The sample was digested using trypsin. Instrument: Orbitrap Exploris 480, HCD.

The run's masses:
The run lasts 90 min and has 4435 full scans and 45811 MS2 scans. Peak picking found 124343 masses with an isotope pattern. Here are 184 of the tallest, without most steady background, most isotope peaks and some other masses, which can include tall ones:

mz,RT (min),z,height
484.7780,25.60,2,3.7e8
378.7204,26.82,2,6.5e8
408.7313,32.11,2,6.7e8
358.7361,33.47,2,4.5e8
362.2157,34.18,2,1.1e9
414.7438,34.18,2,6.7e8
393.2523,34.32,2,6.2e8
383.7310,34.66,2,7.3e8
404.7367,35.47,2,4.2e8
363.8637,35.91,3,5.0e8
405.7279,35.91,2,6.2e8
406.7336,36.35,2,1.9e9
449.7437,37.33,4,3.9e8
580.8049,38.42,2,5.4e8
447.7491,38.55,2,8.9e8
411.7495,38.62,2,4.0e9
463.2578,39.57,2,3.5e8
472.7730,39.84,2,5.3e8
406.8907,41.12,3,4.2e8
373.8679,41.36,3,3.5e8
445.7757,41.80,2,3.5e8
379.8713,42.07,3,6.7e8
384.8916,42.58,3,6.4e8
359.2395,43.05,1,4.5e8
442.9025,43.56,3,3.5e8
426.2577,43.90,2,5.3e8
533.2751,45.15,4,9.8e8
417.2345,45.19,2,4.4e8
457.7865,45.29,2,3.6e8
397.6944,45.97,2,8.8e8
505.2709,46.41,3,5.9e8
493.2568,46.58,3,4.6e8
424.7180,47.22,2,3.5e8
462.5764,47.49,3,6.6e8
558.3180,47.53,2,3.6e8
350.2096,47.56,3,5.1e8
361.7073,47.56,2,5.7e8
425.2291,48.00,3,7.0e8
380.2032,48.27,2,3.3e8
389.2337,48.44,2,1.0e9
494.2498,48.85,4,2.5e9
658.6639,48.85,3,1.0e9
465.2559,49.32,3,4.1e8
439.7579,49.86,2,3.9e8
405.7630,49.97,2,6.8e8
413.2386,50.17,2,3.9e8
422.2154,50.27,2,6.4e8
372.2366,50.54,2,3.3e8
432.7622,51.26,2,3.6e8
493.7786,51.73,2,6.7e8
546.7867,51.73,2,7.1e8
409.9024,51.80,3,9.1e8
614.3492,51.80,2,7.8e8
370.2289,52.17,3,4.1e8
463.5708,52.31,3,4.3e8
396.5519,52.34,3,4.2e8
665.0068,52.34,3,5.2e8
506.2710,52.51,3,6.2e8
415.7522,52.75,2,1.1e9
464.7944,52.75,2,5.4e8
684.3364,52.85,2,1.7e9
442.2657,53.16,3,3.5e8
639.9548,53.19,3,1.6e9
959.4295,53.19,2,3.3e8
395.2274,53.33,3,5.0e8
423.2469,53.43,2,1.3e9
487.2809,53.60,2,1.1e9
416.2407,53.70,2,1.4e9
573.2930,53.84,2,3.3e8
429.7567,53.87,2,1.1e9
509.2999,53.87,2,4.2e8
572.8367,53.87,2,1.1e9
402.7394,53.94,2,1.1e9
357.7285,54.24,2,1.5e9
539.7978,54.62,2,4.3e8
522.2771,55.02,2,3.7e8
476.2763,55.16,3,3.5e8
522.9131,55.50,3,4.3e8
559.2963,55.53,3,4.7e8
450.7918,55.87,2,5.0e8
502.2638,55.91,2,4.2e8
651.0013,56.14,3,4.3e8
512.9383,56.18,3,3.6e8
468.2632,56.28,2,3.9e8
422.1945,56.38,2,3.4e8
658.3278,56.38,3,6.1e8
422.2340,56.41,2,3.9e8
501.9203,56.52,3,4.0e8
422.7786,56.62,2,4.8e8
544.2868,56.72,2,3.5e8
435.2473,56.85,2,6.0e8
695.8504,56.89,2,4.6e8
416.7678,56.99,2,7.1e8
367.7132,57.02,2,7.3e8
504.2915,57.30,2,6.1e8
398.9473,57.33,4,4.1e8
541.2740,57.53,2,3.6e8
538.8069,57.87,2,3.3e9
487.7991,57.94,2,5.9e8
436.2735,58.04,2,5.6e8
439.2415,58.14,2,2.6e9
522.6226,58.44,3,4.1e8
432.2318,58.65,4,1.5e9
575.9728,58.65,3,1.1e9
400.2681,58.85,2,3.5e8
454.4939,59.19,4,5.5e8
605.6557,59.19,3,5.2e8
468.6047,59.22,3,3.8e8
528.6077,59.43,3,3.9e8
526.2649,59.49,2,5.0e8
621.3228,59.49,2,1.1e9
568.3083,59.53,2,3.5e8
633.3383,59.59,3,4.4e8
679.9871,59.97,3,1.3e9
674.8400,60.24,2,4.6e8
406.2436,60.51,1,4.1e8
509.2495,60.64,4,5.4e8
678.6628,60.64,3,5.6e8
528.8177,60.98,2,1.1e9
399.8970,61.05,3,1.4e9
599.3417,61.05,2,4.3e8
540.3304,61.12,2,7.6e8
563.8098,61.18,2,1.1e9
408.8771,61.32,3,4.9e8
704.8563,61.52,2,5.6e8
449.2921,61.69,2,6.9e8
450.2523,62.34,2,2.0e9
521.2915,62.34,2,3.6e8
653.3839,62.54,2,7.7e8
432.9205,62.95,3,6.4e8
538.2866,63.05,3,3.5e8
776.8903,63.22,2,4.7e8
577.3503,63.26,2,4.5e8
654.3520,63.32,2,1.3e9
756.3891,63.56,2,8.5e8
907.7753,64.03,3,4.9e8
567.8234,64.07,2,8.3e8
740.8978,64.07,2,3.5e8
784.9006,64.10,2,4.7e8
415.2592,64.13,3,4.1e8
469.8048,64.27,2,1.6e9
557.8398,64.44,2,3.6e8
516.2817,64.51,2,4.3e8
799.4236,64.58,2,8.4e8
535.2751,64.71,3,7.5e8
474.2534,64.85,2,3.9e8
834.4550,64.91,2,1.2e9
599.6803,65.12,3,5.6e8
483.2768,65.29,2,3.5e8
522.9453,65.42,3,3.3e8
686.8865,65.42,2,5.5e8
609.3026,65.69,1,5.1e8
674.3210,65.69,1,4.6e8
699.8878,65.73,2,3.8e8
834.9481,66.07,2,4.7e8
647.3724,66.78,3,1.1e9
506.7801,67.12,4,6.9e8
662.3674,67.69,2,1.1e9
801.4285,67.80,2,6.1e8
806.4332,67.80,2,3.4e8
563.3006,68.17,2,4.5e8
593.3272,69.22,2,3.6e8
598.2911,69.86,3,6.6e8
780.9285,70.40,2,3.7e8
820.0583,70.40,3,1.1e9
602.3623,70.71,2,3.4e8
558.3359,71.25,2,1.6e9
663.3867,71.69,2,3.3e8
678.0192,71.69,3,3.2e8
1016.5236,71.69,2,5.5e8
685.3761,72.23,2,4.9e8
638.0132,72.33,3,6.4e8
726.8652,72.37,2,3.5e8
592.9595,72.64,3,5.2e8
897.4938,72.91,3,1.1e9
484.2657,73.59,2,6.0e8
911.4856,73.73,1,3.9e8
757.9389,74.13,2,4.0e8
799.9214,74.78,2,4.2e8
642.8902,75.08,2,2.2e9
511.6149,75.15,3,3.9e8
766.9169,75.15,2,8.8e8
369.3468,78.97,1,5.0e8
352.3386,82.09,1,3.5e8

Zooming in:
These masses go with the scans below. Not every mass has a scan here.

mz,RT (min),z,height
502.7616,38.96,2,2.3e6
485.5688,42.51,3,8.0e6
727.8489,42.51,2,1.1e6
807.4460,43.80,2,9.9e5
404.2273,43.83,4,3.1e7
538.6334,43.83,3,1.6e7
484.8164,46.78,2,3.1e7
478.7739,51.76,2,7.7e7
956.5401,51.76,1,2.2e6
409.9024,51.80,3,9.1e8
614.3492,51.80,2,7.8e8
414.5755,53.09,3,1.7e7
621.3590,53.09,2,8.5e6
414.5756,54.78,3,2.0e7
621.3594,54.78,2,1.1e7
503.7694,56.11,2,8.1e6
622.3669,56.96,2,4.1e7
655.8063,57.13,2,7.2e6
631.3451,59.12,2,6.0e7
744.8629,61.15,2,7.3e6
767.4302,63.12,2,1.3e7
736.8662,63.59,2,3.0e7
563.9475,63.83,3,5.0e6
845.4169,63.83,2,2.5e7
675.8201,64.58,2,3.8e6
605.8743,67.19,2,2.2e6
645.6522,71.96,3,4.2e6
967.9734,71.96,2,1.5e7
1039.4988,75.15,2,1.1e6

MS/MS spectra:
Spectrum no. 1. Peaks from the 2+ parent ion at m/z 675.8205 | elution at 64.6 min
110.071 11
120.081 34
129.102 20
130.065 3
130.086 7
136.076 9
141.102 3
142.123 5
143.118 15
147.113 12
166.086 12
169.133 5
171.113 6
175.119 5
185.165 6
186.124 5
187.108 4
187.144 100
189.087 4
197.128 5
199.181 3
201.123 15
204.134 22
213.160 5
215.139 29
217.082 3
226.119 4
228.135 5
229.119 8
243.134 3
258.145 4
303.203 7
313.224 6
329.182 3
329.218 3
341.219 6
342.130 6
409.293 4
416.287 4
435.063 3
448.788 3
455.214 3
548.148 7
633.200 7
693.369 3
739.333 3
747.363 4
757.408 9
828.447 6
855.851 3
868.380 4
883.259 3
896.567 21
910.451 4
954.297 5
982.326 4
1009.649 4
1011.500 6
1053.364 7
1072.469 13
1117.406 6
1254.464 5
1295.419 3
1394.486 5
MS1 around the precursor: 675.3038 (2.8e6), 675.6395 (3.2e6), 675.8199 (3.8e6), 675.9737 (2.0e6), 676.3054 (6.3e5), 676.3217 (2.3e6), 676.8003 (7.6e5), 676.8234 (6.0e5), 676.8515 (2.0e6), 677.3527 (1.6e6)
Rank 1: SESLGHQEFGIF
Posterior probability: 0.65
Competing matches: something unlisted - 0.35
Matched peaks:
166.086: y1
217.082: b2
739.333: b7
868.380: b8
1072.469: b10
189.087: a2
110.071: Imm-H
120.081: Imm-F

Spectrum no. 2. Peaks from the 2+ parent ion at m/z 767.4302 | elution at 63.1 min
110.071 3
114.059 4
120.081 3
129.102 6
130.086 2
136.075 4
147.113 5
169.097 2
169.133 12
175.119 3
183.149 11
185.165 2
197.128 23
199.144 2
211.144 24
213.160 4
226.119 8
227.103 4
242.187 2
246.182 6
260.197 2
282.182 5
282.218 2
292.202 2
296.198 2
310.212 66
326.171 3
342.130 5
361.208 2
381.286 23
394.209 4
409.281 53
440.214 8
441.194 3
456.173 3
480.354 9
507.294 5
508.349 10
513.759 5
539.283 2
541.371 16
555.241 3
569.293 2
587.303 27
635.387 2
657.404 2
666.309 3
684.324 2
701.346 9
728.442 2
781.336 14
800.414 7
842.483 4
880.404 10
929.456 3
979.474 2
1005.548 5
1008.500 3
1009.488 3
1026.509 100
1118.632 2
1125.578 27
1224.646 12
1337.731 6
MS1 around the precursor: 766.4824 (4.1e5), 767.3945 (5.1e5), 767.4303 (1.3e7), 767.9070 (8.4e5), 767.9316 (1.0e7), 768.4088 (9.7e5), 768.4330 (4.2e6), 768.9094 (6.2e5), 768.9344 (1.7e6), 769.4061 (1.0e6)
Rank 1: VPLVVPEVNPEDVK
Posterior probability: 0.99
Matched peaks:
147.113: y1
246.182: y2
361.208: y3
587.303: y5
701.346: y6
800.414: y7
929.456: y8
1026.509: y9
513.759: y9^2+
1125.578: y10
1224.646: y11
1337.731: y12
197.128: b2
310.212: b3
409.281: b4
508.349: b5
129.102: y1-H2O
130.086: y1-NH3
569.293: y5-H2O
684.324: y6-NH3
1008.500: y9-H2O
1009.488: y9-NH3
292.202: b3-H2O
169.133: a2
282.218: a3
381.286: a4
480.354: a5
183.149: internal PL-CO
185.165: internal LV-CO
199.144: internal VV
211.144: internal PL
213.160: internal LV
227.103: internal PE
296.198: internal VVP
326.171: internal VPE
342.130: internal PED
440.214: internal PEVN
456.173: internal NPED
666.309: internal PEVNPE

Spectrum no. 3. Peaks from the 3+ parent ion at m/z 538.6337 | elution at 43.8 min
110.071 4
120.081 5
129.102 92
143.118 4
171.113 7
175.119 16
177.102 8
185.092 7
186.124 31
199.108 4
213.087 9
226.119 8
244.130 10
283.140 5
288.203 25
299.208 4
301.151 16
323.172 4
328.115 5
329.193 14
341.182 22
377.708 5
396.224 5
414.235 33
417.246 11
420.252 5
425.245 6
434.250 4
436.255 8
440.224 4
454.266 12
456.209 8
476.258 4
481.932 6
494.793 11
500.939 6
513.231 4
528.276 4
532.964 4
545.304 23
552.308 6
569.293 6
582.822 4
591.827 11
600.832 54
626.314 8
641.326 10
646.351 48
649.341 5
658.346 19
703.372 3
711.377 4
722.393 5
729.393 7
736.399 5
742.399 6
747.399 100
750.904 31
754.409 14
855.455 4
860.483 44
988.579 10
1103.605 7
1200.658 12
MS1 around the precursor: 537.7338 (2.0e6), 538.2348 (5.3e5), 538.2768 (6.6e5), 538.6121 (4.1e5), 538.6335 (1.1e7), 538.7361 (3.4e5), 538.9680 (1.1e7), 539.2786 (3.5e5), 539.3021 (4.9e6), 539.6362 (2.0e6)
Rank 1: LGKDPDKLTTQELR
Posterior probability: 0.99
Matched peaks:
175.119: y1
288.203: y2
417.246: y3
545.304: y4
646.351: y5
747.399: y6
860.483: y7
988.579: y8
494.793: y8^2+
1103.605: y9
552.308: y9^2+
1200.658: y10
600.832: y10^2+
658.346: y11^2+
722.393: y12^2+
481.932: y12^3+
750.904: y13^2+
500.939: y13^3+
171.113: b2
299.208: b3
414.235: b4
626.314: b6
754.409: b7
377.708: b7^2+
434.250: b8^2+
528.276: y4-NH3
729.393: y6-H2O
591.827: y10-H2O^2+
649.341: y11-H2O^2+
396.224: b4-H2O
199.108: b4-NH3^2+
736.399: b7-H2O
425.245: b8-H2O^2+
476.258: b9-NH3^2+
143.118: a2
185.092: internal DP-CO
186.124: internal GK
213.087: internal DP
244.130: internal KD
301.151: internal GKD
328.115: internal DPD
341.182: internal KDP
454.266: internal PDKL
456.209: internal KDPD

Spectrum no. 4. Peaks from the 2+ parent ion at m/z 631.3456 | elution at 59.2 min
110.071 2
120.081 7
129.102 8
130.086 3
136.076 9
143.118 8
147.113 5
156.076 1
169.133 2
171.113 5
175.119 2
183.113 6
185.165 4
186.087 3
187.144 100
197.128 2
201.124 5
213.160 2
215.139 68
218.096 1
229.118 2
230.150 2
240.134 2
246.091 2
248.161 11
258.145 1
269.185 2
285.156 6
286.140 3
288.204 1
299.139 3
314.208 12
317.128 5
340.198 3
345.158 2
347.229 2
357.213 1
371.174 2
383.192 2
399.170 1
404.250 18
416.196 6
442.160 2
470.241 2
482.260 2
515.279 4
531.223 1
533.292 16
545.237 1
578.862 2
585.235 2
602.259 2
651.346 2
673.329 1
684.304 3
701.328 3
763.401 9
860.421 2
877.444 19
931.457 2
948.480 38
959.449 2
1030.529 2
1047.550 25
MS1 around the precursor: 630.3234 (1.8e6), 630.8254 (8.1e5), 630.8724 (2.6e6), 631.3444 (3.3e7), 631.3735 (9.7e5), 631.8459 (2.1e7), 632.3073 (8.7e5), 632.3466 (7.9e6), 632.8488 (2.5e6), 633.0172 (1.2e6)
Rank 1: TLVANMVEGVTK
Posterior probability: 0.99
Matched peaks:
147.113: y1
248.161: y2
347.229: y3
404.250: y4
533.292: y5
763.401: y7
877.444: y8
948.480: y9
1047.550: y10
215.139: b2
314.208: b3
129.102: y1-H2O
130.086: y1-NH3
230.150: y2-H2O
515.279: y5-H2O
860.421: y8-NH3
931.457: y9-NH3
1030.529: y10-NH3
197.128: b2-H2O
482.260: b5-NH3
187.144: a2
143.118: internal VA-CO
171.113: internal VA
183.113: internal VT-H2O
185.165: internal LV-CO
186.087: internal AN
201.124: internal VT
213.160: internal LV
218.096: internal NM-CO
229.118: internal VE
240.134: internal GVT-H2O
246.091: internal NM
258.145: internal GVT
285.156: internal VAN
286.140: internal VEG
317.128: internal ANM
345.158: internal NMV
416.196: internal VANM

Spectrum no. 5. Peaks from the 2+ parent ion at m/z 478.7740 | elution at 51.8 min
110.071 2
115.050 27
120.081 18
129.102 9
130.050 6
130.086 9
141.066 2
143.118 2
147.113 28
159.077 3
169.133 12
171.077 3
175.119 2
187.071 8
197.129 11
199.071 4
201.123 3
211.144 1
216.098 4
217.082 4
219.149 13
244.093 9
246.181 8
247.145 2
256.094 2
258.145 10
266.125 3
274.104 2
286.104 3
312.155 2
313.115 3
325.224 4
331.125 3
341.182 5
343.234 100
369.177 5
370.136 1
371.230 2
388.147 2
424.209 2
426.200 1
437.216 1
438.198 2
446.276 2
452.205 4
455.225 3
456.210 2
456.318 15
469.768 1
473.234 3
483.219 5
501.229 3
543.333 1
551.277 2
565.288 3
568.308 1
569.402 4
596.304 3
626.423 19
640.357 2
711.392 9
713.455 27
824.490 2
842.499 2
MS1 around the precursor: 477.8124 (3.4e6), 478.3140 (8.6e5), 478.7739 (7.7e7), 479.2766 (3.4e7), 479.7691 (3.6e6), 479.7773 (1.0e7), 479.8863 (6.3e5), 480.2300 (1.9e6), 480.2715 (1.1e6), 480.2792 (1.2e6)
Rank 1: GGESGLIPVK
Posterior probability: 0.99
Matched peaks:
147.113: y1
246.181: y2
343.234: y3
456.318: y4
569.402: y5
626.423: y6
713.455: y7
842.499: y8
115.050: b2
244.093: b3
331.125: b4
388.147: b5
501.229: b6
129.102: y1-H2O
130.086: y1-NH3
325.224: y3-H2O
824.490: y8-H2O
313.115: b4-H2O
370.136: b5-H2O
483.219: b6-H2O
596.304: b7-H2O
216.098: a3
473.234: a6
469.768: prec-H2O^2+
159.077: internal GE-CO
169.133: internal PV-CO
187.071: internal GE
197.129: internal PV
199.071: internal ES-H2O
211.144: internal IP
217.082: internal ES
256.094: internal GES-H2O
258.145: internal SGL
274.104: internal GES
371.230: internal SGLI

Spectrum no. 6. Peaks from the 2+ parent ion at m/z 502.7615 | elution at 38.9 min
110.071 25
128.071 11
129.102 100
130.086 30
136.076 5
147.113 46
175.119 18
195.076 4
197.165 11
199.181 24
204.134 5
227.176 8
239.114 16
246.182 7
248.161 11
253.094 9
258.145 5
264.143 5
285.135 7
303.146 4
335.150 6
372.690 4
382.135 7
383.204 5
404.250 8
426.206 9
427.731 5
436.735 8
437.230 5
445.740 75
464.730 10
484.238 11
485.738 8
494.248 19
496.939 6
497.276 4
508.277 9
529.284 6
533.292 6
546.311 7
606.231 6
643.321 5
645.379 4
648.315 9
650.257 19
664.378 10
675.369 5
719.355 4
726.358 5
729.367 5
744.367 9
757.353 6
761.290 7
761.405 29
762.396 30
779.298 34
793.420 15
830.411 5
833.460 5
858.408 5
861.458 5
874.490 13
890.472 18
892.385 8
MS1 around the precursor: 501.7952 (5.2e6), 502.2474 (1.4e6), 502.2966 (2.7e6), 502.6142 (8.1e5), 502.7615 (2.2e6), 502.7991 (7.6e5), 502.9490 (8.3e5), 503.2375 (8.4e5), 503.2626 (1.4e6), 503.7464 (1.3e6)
Rank 1: NPERPYTK
Posterior probability: 0.99
Matched peaks:
147.113: y1
248.161: y2
508.277: y4
664.378: y5
793.420: y6
890.472: y7
445.740: y7^2+
858.408: b7
129.102: y1-H2O
130.086: y1-NH3
436.735: y7-H2O^2+
437.230: y7-NH3^2+
195.076: b2-NH3
830.411: a7
494.248: prec-NH3^2+
383.204: internal PER
643.321: internal PERPY
744.367: internal PERPYT
136.076: Imm-Y

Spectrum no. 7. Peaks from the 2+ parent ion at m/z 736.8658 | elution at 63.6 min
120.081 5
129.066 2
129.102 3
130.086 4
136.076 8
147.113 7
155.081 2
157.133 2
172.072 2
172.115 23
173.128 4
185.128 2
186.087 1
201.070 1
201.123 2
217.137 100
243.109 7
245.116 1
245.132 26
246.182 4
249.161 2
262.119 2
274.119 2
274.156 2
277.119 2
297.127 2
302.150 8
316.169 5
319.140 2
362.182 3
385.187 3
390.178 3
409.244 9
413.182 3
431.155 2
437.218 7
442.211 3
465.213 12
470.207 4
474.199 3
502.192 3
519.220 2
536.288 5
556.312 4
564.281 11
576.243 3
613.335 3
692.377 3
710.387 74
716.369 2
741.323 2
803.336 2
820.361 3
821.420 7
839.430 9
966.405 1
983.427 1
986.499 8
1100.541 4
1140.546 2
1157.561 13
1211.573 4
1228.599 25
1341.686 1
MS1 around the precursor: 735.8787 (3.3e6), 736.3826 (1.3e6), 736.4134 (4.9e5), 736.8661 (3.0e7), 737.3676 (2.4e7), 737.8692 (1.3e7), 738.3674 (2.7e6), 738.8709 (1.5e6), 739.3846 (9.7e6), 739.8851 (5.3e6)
Rank 1: MIAGNFEPGFYVK
Posterior probability: 0.99
Matched peaks:
147.113: y1
246.182: y2
409.244: y3
556.312: y4
613.335: y5
710.387: y6
839.430: y7
986.499: y8
1100.541: y9
1157.561: y10
1228.599: y11
1341.686: y12
245.132: b2
316.169: b3
129.102: y1-H2O
130.086: y1-NH3
821.420: y7-H2O
1140.546: y10-NH3
1211.573: y11-NH3
470.207: b5-NH3
217.137: a2
129.066: internal AG
155.081: internal PG
157.133: internal IA-CO
172.072: internal GN
185.128: internal IA
243.109: internal AGN
262.119: internal NF
277.119: internal FE
302.150: internal PGF
319.140: internal GNF
390.178: internal AGNF
465.213: internal PGFY
564.281: internal PGFYV
120.081: Imm-F
136.076: Imm-Y

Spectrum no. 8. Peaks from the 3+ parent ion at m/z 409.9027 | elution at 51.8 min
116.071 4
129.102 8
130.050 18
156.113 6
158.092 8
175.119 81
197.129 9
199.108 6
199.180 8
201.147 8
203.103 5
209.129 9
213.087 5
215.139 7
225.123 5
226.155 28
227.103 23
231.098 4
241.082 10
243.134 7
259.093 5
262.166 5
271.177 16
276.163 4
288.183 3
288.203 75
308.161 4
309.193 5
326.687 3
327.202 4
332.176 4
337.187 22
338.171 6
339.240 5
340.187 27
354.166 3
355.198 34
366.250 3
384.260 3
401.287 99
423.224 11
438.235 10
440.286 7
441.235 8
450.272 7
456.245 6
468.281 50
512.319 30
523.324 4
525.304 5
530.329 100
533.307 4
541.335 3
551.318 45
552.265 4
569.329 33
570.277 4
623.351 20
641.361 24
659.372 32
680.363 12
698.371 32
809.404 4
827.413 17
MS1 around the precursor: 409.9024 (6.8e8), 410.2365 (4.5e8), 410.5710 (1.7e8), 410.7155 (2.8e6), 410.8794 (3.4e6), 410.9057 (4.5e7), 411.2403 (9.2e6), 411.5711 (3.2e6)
Rank 1: KPELTEELIR
Posterior probability: 0.99
Matched peaks:
175.119: y1
288.203: y2
401.287: y3
201.147: y3^2+
530.329: y4
659.372: y5
226.155: b2
355.198: b3
468.281: b4
569.329: b5
698.371: b6
827.413: b7
158.092: y1-NH3
271.177: y2-NH3
384.260: y3-NH3
512.319: y4-H2O
641.361: y5-H2O
209.129: b2-NH3
337.187: b3-H2O
338.171: b3-NH3
450.272: b4-H2O
551.318: b5-H2O
276.163: b5-H2O^2+
680.363: b6-H2O
809.404: b7-H2O
327.202: a3
440.286: a4
541.335: a5
197.129: internal LT-H2O
199.108: internal PE-CO
203.103: internal TE-CO
213.087: internal TE-H2O
215.139: internal LT
225.123: internal EL-H2O
227.103: internal PE
231.098: internal TE
241.082: internal EE-H2O
243.134: internal EL
259.093: internal EE
340.187: internal PEL
441.235: internal PELT
570.277: internal PELTE

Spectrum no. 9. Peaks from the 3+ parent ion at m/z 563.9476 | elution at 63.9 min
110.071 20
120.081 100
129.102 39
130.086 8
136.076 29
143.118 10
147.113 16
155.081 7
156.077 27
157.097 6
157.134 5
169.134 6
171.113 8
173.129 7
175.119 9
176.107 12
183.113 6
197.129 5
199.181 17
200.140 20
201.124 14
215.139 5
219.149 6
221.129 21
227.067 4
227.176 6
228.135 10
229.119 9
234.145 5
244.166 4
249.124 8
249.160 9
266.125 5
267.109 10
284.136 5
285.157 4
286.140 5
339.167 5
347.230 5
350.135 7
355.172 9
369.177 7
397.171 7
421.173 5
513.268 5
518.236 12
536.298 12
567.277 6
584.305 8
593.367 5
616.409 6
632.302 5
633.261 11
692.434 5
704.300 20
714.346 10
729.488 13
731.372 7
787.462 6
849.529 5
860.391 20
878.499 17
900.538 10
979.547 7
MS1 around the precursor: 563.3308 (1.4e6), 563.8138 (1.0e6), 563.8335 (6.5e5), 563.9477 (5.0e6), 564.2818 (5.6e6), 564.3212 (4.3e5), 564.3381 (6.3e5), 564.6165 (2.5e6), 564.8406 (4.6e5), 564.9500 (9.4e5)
Rank 1: VEGNLAFVGVADYAQH
Posterior probability: 0.99
Matched peaks:
156.077: y1
284.136: y2
355.172: y3
518.236: y4
633.261: y5
704.300: y6
860.391: y8
229.119: b2
286.140: b3
513.268: b5
584.305: b6
731.372: b7
266.125: y2-H2O
267.109: y2-NH3
567.277: b6-NH3
714.346: b7-NH3
201.124: a2
129.102: internal VG-CO
143.118: internal VA-CO
157.097: internal VG
171.113: internal VA
200.140: internal NL-CO
228.135: internal NL
285.157: internal GNL
350.135: internal ADY
421.173: internal ADYA
110.071: Imm-H
120.081: Imm-F
136.076: Imm-Y

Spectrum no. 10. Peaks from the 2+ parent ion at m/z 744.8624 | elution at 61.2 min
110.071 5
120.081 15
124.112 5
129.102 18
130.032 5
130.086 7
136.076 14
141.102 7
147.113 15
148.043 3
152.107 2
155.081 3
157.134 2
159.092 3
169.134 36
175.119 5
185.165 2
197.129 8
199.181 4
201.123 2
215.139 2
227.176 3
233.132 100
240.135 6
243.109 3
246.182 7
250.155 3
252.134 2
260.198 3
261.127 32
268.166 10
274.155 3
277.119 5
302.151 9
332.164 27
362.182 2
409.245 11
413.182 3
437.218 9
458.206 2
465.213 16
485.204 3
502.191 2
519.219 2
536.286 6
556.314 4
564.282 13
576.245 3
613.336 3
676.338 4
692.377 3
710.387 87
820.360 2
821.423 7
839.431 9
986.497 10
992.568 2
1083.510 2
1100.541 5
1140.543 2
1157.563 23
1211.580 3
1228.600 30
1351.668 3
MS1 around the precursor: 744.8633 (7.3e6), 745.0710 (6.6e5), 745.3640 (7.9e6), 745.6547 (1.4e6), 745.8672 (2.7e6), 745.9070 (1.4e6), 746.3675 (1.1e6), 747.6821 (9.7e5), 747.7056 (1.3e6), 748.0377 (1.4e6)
Compared with scan 7, the neutral mass is about 15.99 Da heavier. Shared peaks include that scan's y4, y5, y6, y7, y8, y9, y10 and y11. Moved by the same mass: that scan's b2 to 261.127, b3 to 332.164.
Rank 1: M[Oxidation]IAGNFEPGFYVK
Posterior probability: 0.99
Matched peaks:
147.113: y1
246.182: y2
409.245: y3
556.314: y4
613.336: y5
710.387: y6
839.431: y7
986.497: y8
1100.541: y9
1157.563: y10
1228.600: y11
261.127: b2
332.164: b3
129.102: y1-H2O
130.086: y1-NH3
821.423: y7-H2O
1083.510: y9-NH3
1140.543: y10-NH3
1211.580: y11-NH3
197.129: b2-CH4SO
268.166: b3-CH4SO
233.132: a2
155.081: internal PG
243.109: internal AGN
277.119: internal FE
302.151: internal PGF
465.213: internal PGFY
564.282: internal PGFYV
120.081: Imm-F
136.076: Imm-Y

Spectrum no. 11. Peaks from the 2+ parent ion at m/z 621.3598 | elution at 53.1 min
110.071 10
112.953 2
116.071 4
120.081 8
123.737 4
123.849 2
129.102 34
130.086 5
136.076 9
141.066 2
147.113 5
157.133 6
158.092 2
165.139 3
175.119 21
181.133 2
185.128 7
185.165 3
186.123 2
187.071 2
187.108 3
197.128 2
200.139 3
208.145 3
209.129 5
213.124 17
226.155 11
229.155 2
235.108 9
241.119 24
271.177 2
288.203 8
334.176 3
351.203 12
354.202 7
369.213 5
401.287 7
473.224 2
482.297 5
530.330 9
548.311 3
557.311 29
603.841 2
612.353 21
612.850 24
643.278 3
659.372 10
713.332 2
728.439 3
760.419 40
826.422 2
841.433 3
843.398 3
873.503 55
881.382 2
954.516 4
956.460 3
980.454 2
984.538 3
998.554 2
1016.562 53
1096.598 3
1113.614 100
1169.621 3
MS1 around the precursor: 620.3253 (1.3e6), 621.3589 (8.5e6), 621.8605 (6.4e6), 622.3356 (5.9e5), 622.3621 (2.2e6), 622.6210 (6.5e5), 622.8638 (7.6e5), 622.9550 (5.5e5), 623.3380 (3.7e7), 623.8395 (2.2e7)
Compared with scan 8, the neutral mass is about 14.02 Da heavier. Shared peaks include scan 8's b2, y1, y2, y3, y4 and y5. Moved by the same mass: scan 8's b3 to 369.213, b4 to 482.297, b7 to 841.433.
Rank 1: KPE[Methyl]LTEELIR
Posterior probability: 0.90
Matched peaks:
175.119: y1
288.203: y2
401.287: y3
530.330: y4
659.372: y5
760.419: y6
873.503: y7
1016.562: y8
1113.614: y9
557.311: y9^2+
226.155: b2
369.213: b3
482.297: b4
841.433: b7
954.516: b8
158.092: y1-NH3
271.177: y2-NH3
998.554: y8-H2O
1096.598: y9-NH3
548.311: y9-H2O^2+
208.145: b2-H2O
209.129: b2-NH3
351.203: b3-H2O
612.353: prec-H2O^2+
612.850: prec-NH3^2+
213.124: internal PE[Methyl]-CO
241.119: internal PE[Methyl]
354.202: internal PE[Methyl]L
473.224: internal LTEE
713.332: internal PE[Methyl]LTEE

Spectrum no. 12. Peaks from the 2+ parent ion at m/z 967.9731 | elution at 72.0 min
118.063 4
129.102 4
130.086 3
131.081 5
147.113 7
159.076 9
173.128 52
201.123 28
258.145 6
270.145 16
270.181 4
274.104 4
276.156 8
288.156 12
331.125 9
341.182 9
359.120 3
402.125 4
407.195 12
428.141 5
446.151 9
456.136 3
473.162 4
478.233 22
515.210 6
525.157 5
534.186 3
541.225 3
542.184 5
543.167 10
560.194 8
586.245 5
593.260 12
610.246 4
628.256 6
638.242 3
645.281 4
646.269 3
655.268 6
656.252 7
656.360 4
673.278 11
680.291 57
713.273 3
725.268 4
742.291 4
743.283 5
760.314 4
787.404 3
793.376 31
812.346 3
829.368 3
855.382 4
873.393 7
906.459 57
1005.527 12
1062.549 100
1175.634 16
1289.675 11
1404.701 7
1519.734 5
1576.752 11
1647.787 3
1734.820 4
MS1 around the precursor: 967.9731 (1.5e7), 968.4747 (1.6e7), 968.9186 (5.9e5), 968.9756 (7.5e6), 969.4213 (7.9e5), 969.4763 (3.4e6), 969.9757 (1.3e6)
Rank 1: SISAGDDNIGVLISDAMEK
Posterior probability: 0.99
Matched peaks:
147.113: y1
276.156: y2
407.195: y3
478.233: y4
593.260: y5
680.291: y6
793.376: y7
906.459: y8
1005.527: y9
1062.549: y10
1175.634: y11
1289.675: y12
1404.701: y13
1519.734: y14
1576.752: y15
1647.787: y16
1734.820: y17
201.123: b2
288.156: b3
646.269: b7
760.314: b8
873.393: b9
129.102: y1-H2O
130.086: y1-NH3
258.145: y2-H2O
270.145: b3-H2O
341.182: b4-H2O
628.256: b7-H2O
743.283: b8-NH3
855.382: b9-H2O
173.128: a2
131.081: internal SA-CO
159.076: internal SA
270.181: internal IGV
274.104: internal SDA
331.125: internal SAGD
359.120: internal AGDD
402.125: internal GDDN

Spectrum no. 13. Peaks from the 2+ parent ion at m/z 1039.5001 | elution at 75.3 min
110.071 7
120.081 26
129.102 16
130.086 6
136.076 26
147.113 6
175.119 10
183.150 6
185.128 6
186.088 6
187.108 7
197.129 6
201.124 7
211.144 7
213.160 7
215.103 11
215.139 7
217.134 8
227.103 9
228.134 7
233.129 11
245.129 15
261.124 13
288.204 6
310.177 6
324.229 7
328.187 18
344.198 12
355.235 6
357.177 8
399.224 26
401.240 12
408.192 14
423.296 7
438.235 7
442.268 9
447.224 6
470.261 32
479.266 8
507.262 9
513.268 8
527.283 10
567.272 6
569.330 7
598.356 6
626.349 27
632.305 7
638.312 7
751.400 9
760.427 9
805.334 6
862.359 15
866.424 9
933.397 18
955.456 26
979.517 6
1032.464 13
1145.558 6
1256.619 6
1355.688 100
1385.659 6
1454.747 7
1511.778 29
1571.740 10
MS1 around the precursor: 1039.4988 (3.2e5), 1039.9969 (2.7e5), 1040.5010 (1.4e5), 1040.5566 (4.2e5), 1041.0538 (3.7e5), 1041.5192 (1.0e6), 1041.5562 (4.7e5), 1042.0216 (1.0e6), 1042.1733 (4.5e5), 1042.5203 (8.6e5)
Rank 1: YPFVWENYIDLAEQYK
Posterior probability: 0.99
Matched peaks:
147.113: y1
310.177: y2
438.235: y3
567.272: y4
638.312: y5
751.400: y6
866.424: y7
979.517: y8
1256.619: y10
1385.659: y11
1571.740: y12
261.124: b2
408.192: b3
507.262: b4
129.102: y1-H2O
130.086: y1-NH3
233.129: a2
479.266: a4
344.198: internal PFV
120.081: Imm-F
136.076: Imm-Y

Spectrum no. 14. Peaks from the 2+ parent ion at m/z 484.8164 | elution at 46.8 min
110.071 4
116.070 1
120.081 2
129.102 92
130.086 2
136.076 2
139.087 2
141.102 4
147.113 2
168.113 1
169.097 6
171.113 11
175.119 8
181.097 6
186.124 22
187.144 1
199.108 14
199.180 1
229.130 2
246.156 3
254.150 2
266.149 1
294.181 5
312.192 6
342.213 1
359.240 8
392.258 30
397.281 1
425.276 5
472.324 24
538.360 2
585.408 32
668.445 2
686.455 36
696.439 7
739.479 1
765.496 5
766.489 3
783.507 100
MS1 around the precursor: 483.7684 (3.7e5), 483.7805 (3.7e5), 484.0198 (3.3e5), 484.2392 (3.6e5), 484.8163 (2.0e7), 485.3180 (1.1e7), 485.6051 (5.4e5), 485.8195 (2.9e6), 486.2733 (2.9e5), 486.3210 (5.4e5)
Rank 1: GKPTILIAR
Posterior probability: 0.99
Matched peaks:
175.119: y1
246.156: y2
359.240: y3
472.324: y4
585.408: y5
686.455: y6
783.507: y7
392.258: y7^2+
186.124: b2
229.130: y2-NH3
342.213: y3-NH3
668.445: y6-H2O
765.496: y7-H2O
766.489: y7-NH3
168.113: b2-H2O
169.097: b2-NH3
266.149: b3-NH3
171.113: internal PT-CO
181.097: internal PT-H2O
199.108: internal PT
294.181: internal PTI-H2O
312.192: internal PTI
425.276: internal PTIL
538.360: internal PTILI

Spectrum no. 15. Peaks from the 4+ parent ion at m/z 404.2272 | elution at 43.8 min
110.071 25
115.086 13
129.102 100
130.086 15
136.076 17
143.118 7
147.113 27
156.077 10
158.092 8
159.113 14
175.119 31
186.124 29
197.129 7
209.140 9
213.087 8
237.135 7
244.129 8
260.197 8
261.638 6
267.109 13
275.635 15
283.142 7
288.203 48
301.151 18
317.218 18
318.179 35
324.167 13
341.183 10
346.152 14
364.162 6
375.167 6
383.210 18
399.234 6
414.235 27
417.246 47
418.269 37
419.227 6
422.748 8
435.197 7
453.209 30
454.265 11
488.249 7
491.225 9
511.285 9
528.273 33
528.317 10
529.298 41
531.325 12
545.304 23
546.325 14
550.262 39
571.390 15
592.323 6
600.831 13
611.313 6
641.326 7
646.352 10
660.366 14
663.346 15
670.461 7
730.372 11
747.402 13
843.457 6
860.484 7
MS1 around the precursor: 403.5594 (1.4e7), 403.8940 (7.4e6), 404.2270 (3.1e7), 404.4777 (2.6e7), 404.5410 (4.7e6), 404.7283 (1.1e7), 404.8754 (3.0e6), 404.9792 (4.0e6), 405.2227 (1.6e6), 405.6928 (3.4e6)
Same neutral mass as scan 3, at another charge and at about the same time. Recurring here: scan 3's y1, y2, y3, y4, y5, y6, y7 and y10^2+.
Rank 1: LGKDPDKLTTQELR
Posterior probability: 0.99
Matched peaks:
175.119: y1
288.203: y2
417.246: y3
545.304: y4
646.352: y5
747.402: y6
860.484: y7
600.831: y10^2+
414.235: b4
511.285: b5
158.092: y1-NH3
399.234: y3-H2O
528.273: y4-NH3
730.372: y6-NH3
843.457: y7-NH3
592.323: y10-NH3^2+
143.118: a2
301.151: internal GKD
341.183: internal KDP
454.265: internal PDKL
Probable co-eluting peptide: SVHEPLQTGLK (3+, m/z 403.56): y1 147.113, y2 260.197, y3 317.218, b3 324.167, y4 418.269, b4 453.209, y5 546.325, b5 550.262, b6 663.346

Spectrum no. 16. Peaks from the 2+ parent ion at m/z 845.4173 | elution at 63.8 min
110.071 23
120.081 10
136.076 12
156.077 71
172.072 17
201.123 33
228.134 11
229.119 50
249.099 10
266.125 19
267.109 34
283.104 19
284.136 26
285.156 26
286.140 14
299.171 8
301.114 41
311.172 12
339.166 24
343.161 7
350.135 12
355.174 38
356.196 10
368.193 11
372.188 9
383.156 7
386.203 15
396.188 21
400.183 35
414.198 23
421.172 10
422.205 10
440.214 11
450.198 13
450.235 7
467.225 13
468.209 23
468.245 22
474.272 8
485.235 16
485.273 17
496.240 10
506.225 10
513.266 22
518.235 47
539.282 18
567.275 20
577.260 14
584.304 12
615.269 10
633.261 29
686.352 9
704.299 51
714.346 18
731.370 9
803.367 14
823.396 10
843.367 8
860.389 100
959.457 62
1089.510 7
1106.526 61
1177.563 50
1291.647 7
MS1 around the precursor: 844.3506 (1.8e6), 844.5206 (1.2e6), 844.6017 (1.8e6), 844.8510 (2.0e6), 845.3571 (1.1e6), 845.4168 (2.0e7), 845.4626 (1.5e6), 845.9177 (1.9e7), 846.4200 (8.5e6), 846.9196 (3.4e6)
Same neutral mass as scan 9, at another charge and at about the same time. The peaks in common include that scan's b7, y1, y2, y3, y4, y5, y6 and y8.
Rank 1: VEGNLAFVGVADYAQH
Posterior probability: 0.99
Matched peaks:
156.077: y1
284.136: y2
355.174: y3
518.235: y4
633.261: y5
704.299: y6
803.367: y7
860.389: y8
959.457: y9
1106.526: y10
1177.563: y11
229.119: b2
286.140: b3
400.183: b4
513.266: b5
584.304: b6
731.370: b7
266.125: y2-H2O
267.109: y2-NH3
843.367: y8-NH3
383.156: b4-NH3
496.240: b5-NH3
567.275: b6-NH3
714.346: b7-NH3
201.123: a2
372.188: a4
485.273: a5
172.072: internal GN
228.134: internal NL
283.104: internal EGN-H2O
285.156: internal GNL
299.171: internal NLA
301.114: internal EGN
343.161: internal GVAD
350.135: internal ADY
414.198: internal EGNL
421.172: internal ADYA
110.071: Imm-H
120.081: Imm-F
136.076: Imm-Y

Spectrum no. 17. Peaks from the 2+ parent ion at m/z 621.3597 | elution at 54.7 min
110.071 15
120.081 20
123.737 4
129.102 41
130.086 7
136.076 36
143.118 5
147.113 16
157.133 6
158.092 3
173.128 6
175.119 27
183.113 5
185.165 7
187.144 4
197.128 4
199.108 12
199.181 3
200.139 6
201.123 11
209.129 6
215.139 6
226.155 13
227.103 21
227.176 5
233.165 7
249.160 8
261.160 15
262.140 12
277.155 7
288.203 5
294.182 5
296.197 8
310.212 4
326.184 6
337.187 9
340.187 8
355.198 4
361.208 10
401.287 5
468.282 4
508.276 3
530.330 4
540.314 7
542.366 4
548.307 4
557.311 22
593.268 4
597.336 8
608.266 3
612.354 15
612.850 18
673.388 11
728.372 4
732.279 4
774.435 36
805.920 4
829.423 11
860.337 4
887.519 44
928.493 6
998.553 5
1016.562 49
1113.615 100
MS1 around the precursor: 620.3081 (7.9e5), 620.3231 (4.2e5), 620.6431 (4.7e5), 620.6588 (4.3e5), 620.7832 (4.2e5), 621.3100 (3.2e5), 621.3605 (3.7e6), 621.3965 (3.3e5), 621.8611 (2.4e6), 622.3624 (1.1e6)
Same precursor as scan 11, but 2 min later. A modification may sit on another residue here, which would move the fragments between the two sites. The peaks in common include scan 11's b2, y1, y2, y3, y4, y8, y9 and y9^2+.
Rank 1: KPELTE[Methyl]ELIR
Posterior probability: 0.85
Competing matches: something unlisted - 0.15
Matched peaks:
175.119: y1
288.203: y2
401.287: y3
530.330: y4
673.388: y5
774.435: y6
887.519: y7
1016.562: y8
1113.615: y9
557.311: y9^2+
226.155: b2
355.198: b3
468.282: b4
158.092: y1-NH3
998.553: y8-H2O
548.307: y9-H2O^2+
209.129: b2-NH3
337.187: b3-H2O
612.354: prec-H2O^2+
612.850: prec-NH3^2+
187.144: internal LT-CO
197.128: internal LT-H2O
199.108: internal PE-CO
199.181: internal LI-CO
215.139: internal LT
227.103: internal PE
227.176: internal LI
340.187: internal PEL

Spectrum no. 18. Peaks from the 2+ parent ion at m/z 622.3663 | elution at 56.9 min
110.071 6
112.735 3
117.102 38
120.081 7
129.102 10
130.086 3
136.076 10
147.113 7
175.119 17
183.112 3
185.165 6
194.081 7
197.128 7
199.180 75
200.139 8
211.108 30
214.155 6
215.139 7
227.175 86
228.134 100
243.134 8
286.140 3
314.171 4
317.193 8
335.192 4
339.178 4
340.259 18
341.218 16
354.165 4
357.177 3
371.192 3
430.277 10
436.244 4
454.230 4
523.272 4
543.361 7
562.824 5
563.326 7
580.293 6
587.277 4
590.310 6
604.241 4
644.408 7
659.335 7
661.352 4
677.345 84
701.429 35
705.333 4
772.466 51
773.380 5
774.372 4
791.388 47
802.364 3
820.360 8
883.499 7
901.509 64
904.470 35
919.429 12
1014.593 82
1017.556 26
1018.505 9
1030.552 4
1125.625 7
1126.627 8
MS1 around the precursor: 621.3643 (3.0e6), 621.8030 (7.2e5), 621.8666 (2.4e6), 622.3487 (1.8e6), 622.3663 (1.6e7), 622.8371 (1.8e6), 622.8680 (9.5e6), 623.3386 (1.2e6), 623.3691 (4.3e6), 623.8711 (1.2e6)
Rank 1: LLIINPGSTSTK
Posterior probability: 0.99
Matched peaks:
147.113: y1
335.192: y3
436.244: y4
523.272: y5
580.293: y6
677.345: y7
339.178: y7^2+
791.388: y8
904.470: y9
1017.556: y10
227.175: b2
340.259: b3
129.102: y1-H2O
130.086: y1-NH3
659.335: y7-H2O
773.380: y8-H2O
199.180: a2
Probable co-eluting peptide: VQIEAGTIIAAR (2+, m/z 621.36): y1 175.119, b2 228.134, y3 317.193, b3 341.218, y4 430.277, y5 543.361, y6 644.408, y7 701.429, y8 772.466, y9 901.509, y10 1014.593

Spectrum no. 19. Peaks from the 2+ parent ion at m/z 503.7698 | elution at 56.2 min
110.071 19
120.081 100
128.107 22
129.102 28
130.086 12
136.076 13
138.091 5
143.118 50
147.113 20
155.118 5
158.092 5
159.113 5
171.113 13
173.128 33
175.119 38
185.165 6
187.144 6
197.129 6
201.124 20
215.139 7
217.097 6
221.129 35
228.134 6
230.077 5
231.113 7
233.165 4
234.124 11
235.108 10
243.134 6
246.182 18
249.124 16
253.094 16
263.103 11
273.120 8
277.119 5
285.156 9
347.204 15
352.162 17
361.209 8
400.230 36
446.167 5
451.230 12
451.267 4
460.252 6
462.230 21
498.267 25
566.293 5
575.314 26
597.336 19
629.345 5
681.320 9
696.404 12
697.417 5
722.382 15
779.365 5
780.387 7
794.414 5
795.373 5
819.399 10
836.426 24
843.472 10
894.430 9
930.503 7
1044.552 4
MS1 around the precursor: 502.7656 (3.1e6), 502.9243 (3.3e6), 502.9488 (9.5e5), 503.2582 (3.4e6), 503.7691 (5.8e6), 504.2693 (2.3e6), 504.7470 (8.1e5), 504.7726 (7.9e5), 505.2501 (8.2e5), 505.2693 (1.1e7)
Rank 1: GINFIDTAR
Posterior probability: 0.95
Matched peaks:
175.119: y1
347.204: y3
462.230: y4
575.314: y5
722.382: y6
836.426: y7
171.113: b2
285.156: b3
158.092: y1-NH3
819.399: y7-NH3
143.118: a2
120.081: Imm-F

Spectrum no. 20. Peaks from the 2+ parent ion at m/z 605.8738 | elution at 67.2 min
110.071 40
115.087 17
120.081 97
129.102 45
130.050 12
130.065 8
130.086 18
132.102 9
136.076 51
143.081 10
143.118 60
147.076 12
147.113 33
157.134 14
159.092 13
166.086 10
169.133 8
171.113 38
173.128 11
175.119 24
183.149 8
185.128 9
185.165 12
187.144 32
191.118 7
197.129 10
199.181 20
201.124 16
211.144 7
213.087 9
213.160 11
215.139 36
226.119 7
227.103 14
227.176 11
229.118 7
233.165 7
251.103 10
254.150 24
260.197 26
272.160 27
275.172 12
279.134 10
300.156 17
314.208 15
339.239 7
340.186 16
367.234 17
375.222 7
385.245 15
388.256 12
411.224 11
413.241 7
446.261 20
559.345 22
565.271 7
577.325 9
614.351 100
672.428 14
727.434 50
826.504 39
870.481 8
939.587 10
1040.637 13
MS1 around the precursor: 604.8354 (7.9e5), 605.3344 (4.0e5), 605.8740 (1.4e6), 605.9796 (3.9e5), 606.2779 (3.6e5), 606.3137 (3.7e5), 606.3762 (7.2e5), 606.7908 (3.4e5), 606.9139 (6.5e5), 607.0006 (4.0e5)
Rank 1: AVTLVIPELAGK
Posterior probability: 0.99
Matched peaks:
147.113: y1
275.172: y3
388.256: y4
614.351: y6
727.434: y7
826.504: y8
939.587: y9
1040.637: y10
171.113: b2
272.160: b3
385.245: b4
129.102: y1-H2O
130.086: y1-NH3
254.150: b3-H2O
367.234: b4-H2O
143.118: a2
314.208: internal VTL
340.186: internal IPE
411.224: internal PELA

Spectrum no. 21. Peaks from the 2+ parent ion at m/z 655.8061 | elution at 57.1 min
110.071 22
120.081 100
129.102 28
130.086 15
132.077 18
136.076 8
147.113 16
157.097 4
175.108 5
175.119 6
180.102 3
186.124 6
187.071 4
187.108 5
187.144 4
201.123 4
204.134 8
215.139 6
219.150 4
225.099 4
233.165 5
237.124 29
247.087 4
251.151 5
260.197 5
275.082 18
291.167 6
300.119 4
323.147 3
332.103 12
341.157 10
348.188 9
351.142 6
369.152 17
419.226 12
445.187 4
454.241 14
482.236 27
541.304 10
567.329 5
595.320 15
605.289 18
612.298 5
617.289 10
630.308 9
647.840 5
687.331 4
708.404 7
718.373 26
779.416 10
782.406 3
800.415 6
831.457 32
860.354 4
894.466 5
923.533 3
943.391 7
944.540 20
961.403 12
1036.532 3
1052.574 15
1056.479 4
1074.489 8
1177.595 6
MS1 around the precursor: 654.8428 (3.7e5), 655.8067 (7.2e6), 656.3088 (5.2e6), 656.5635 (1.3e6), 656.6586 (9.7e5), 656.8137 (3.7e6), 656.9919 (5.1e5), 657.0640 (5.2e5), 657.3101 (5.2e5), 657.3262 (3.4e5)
Rank 1: NC[Carbamidomethyl]GLGKDDTLFA
Posterior probability: 0.95
Matched peaks:
237.124: y2
1036.532: y10
275.082: b2
332.103: b3
445.187: b4
630.308: b6
860.354: b8
961.403: b9
1074.489: b10
612.298: b6-H2O
943.391: b9-H2O
1056.479: b10-H2O
247.087: a2
120.081: Imm-F

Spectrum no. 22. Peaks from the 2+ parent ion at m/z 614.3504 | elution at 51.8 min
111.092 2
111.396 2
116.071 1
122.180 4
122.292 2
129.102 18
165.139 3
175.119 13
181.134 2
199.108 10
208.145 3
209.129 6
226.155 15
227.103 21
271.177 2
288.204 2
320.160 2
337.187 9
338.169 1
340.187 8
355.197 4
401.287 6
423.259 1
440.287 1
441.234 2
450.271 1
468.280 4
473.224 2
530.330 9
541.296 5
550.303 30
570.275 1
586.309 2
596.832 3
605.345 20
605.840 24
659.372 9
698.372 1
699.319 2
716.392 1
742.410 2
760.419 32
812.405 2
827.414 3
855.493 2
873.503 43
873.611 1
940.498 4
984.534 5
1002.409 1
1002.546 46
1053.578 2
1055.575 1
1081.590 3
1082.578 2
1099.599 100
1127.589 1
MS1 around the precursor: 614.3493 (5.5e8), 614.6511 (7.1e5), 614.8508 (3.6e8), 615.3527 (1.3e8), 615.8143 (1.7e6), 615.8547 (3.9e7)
The same neutral mass as scan 8, in a different charge state and at about the same time. The peaks in common include that scan's b4, b6, b7, y1, y2, y3, y4 and y5.
Rank 1: KPELTEELIR
Posterior probability: 0.99
Matched peaks:
175.119: y1
288.204: y2
401.287: y3
530.330: y4
659.372: y5
760.419: y6
873.503: y7
1002.546: y8
1099.599: y9
550.303: y9^2+
226.155: b2
355.197: b3
468.280: b4
698.372: b6
827.414: b7
940.498: b8
1053.578: b9
271.177: y2-NH3
742.410: y6-H2O
855.493: y7-H2O
984.534: y8-H2O
1081.590: y9-H2O
1082.578: y9-NH3
541.296: y9-H2O^2+
208.145: b2-H2O
209.129: b2-NH3
337.187: b3-H2O
338.169: b3-NH3
450.271: b4-H2O
440.287: a4
605.345: prec-H2O^2+
605.840: prec-NH3^2+
199.108: internal PE-CO
227.103: internal PE
340.187: internal PEL
441.234: internal PELT
473.224: internal ELTE
570.275: internal PELTE
699.319: internal PELTEE

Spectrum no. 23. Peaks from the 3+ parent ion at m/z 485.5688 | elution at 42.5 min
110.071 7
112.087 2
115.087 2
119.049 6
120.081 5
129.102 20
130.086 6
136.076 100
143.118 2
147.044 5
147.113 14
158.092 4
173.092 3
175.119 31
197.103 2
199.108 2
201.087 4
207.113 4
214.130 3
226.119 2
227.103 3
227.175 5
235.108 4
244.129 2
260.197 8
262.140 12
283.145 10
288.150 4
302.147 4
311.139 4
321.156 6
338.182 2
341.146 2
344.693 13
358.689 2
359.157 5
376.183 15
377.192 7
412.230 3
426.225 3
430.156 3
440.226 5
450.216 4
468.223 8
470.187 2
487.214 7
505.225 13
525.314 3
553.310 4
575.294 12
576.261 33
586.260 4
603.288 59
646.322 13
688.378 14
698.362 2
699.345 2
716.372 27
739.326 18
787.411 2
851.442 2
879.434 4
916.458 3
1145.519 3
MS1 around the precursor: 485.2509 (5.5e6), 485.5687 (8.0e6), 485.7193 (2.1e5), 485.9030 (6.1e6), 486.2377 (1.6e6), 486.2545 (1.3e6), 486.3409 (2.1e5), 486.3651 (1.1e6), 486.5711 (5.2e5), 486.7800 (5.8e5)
Rank 1: YGRPEIYAENDK
Posterior probability: 0.99
Matched peaks:
147.113: y1
262.140: y2
376.183: y3
505.225: y4
576.261: y5
739.326: y6
646.322: y11^2+
377.192: b3
603.288: b5
302.147: b5^2+
716.372: b6
358.689: b6^2+
879.434: b7
440.226: b7^2+
129.102: y1-H2O
130.086: y1-NH3
244.129: y2-H2O
359.157: y3-NH3
487.214: y4-H2O
586.260: b5-NH3
698.362: b6-H2O
699.345: b6-NH3
575.294: a5
688.378: a6
851.442: a7
173.092: internal AE-CO
199.108: internal PE-CO
201.087: internal AE
207.113: internal YA-CO
214.130: internal GR
227.103: internal PE
235.108: internal YA
430.156: internal AEND
112.087: Imm-R-NH3
136.076: Imm-Y

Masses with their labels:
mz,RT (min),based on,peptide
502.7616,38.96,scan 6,NPERPYTK
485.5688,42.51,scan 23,YGRPEIYAENDK
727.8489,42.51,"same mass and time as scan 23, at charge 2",YGRPEIYAENDK
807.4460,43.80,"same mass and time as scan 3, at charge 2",LGKDPDKLTTQELR
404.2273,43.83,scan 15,LGKDPDKLTTQELR
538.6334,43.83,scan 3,LGKDPDKLTTQELR
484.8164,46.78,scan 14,GKPTILIAR
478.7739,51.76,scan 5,GGESGLIPVK
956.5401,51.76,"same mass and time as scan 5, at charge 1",GGESGLIPVK
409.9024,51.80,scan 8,KPELTEELIR
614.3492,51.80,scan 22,KPELTEELIR
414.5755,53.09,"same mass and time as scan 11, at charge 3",KPE[Methyl]LTEELIR
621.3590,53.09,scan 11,KPE[Methyl]LTEELIR
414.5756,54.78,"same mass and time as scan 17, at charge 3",KPELTE[Methyl]ELIR
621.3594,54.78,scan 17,KPELTE[Methyl]ELIR
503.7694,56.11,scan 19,GINFIDTAR
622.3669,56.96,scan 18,LLIINPGSTSTK
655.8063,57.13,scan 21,NC[Carbamidomethyl]GLGKDDTLFA
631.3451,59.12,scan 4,TLVANMVEGVTK
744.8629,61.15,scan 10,M[Oxidation]IAGNFEPGFYVK
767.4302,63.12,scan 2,VPLVVPEVNPEDVK
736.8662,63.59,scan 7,MIAGNFEPGFYVK
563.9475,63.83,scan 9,VEGNLAFVGVADYAQH
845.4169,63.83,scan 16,VEGNLAFVGVADYAQH
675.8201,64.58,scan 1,SESLGHQEFGIF (uncertain)
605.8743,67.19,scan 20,AVTLVIPELAGK
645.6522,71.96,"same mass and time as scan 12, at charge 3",SISAGDDNIGVLISDAMEK
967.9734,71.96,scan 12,SISAGDDNIGVLISDAMEK
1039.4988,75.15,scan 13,YPFVWENYIDLAEQYK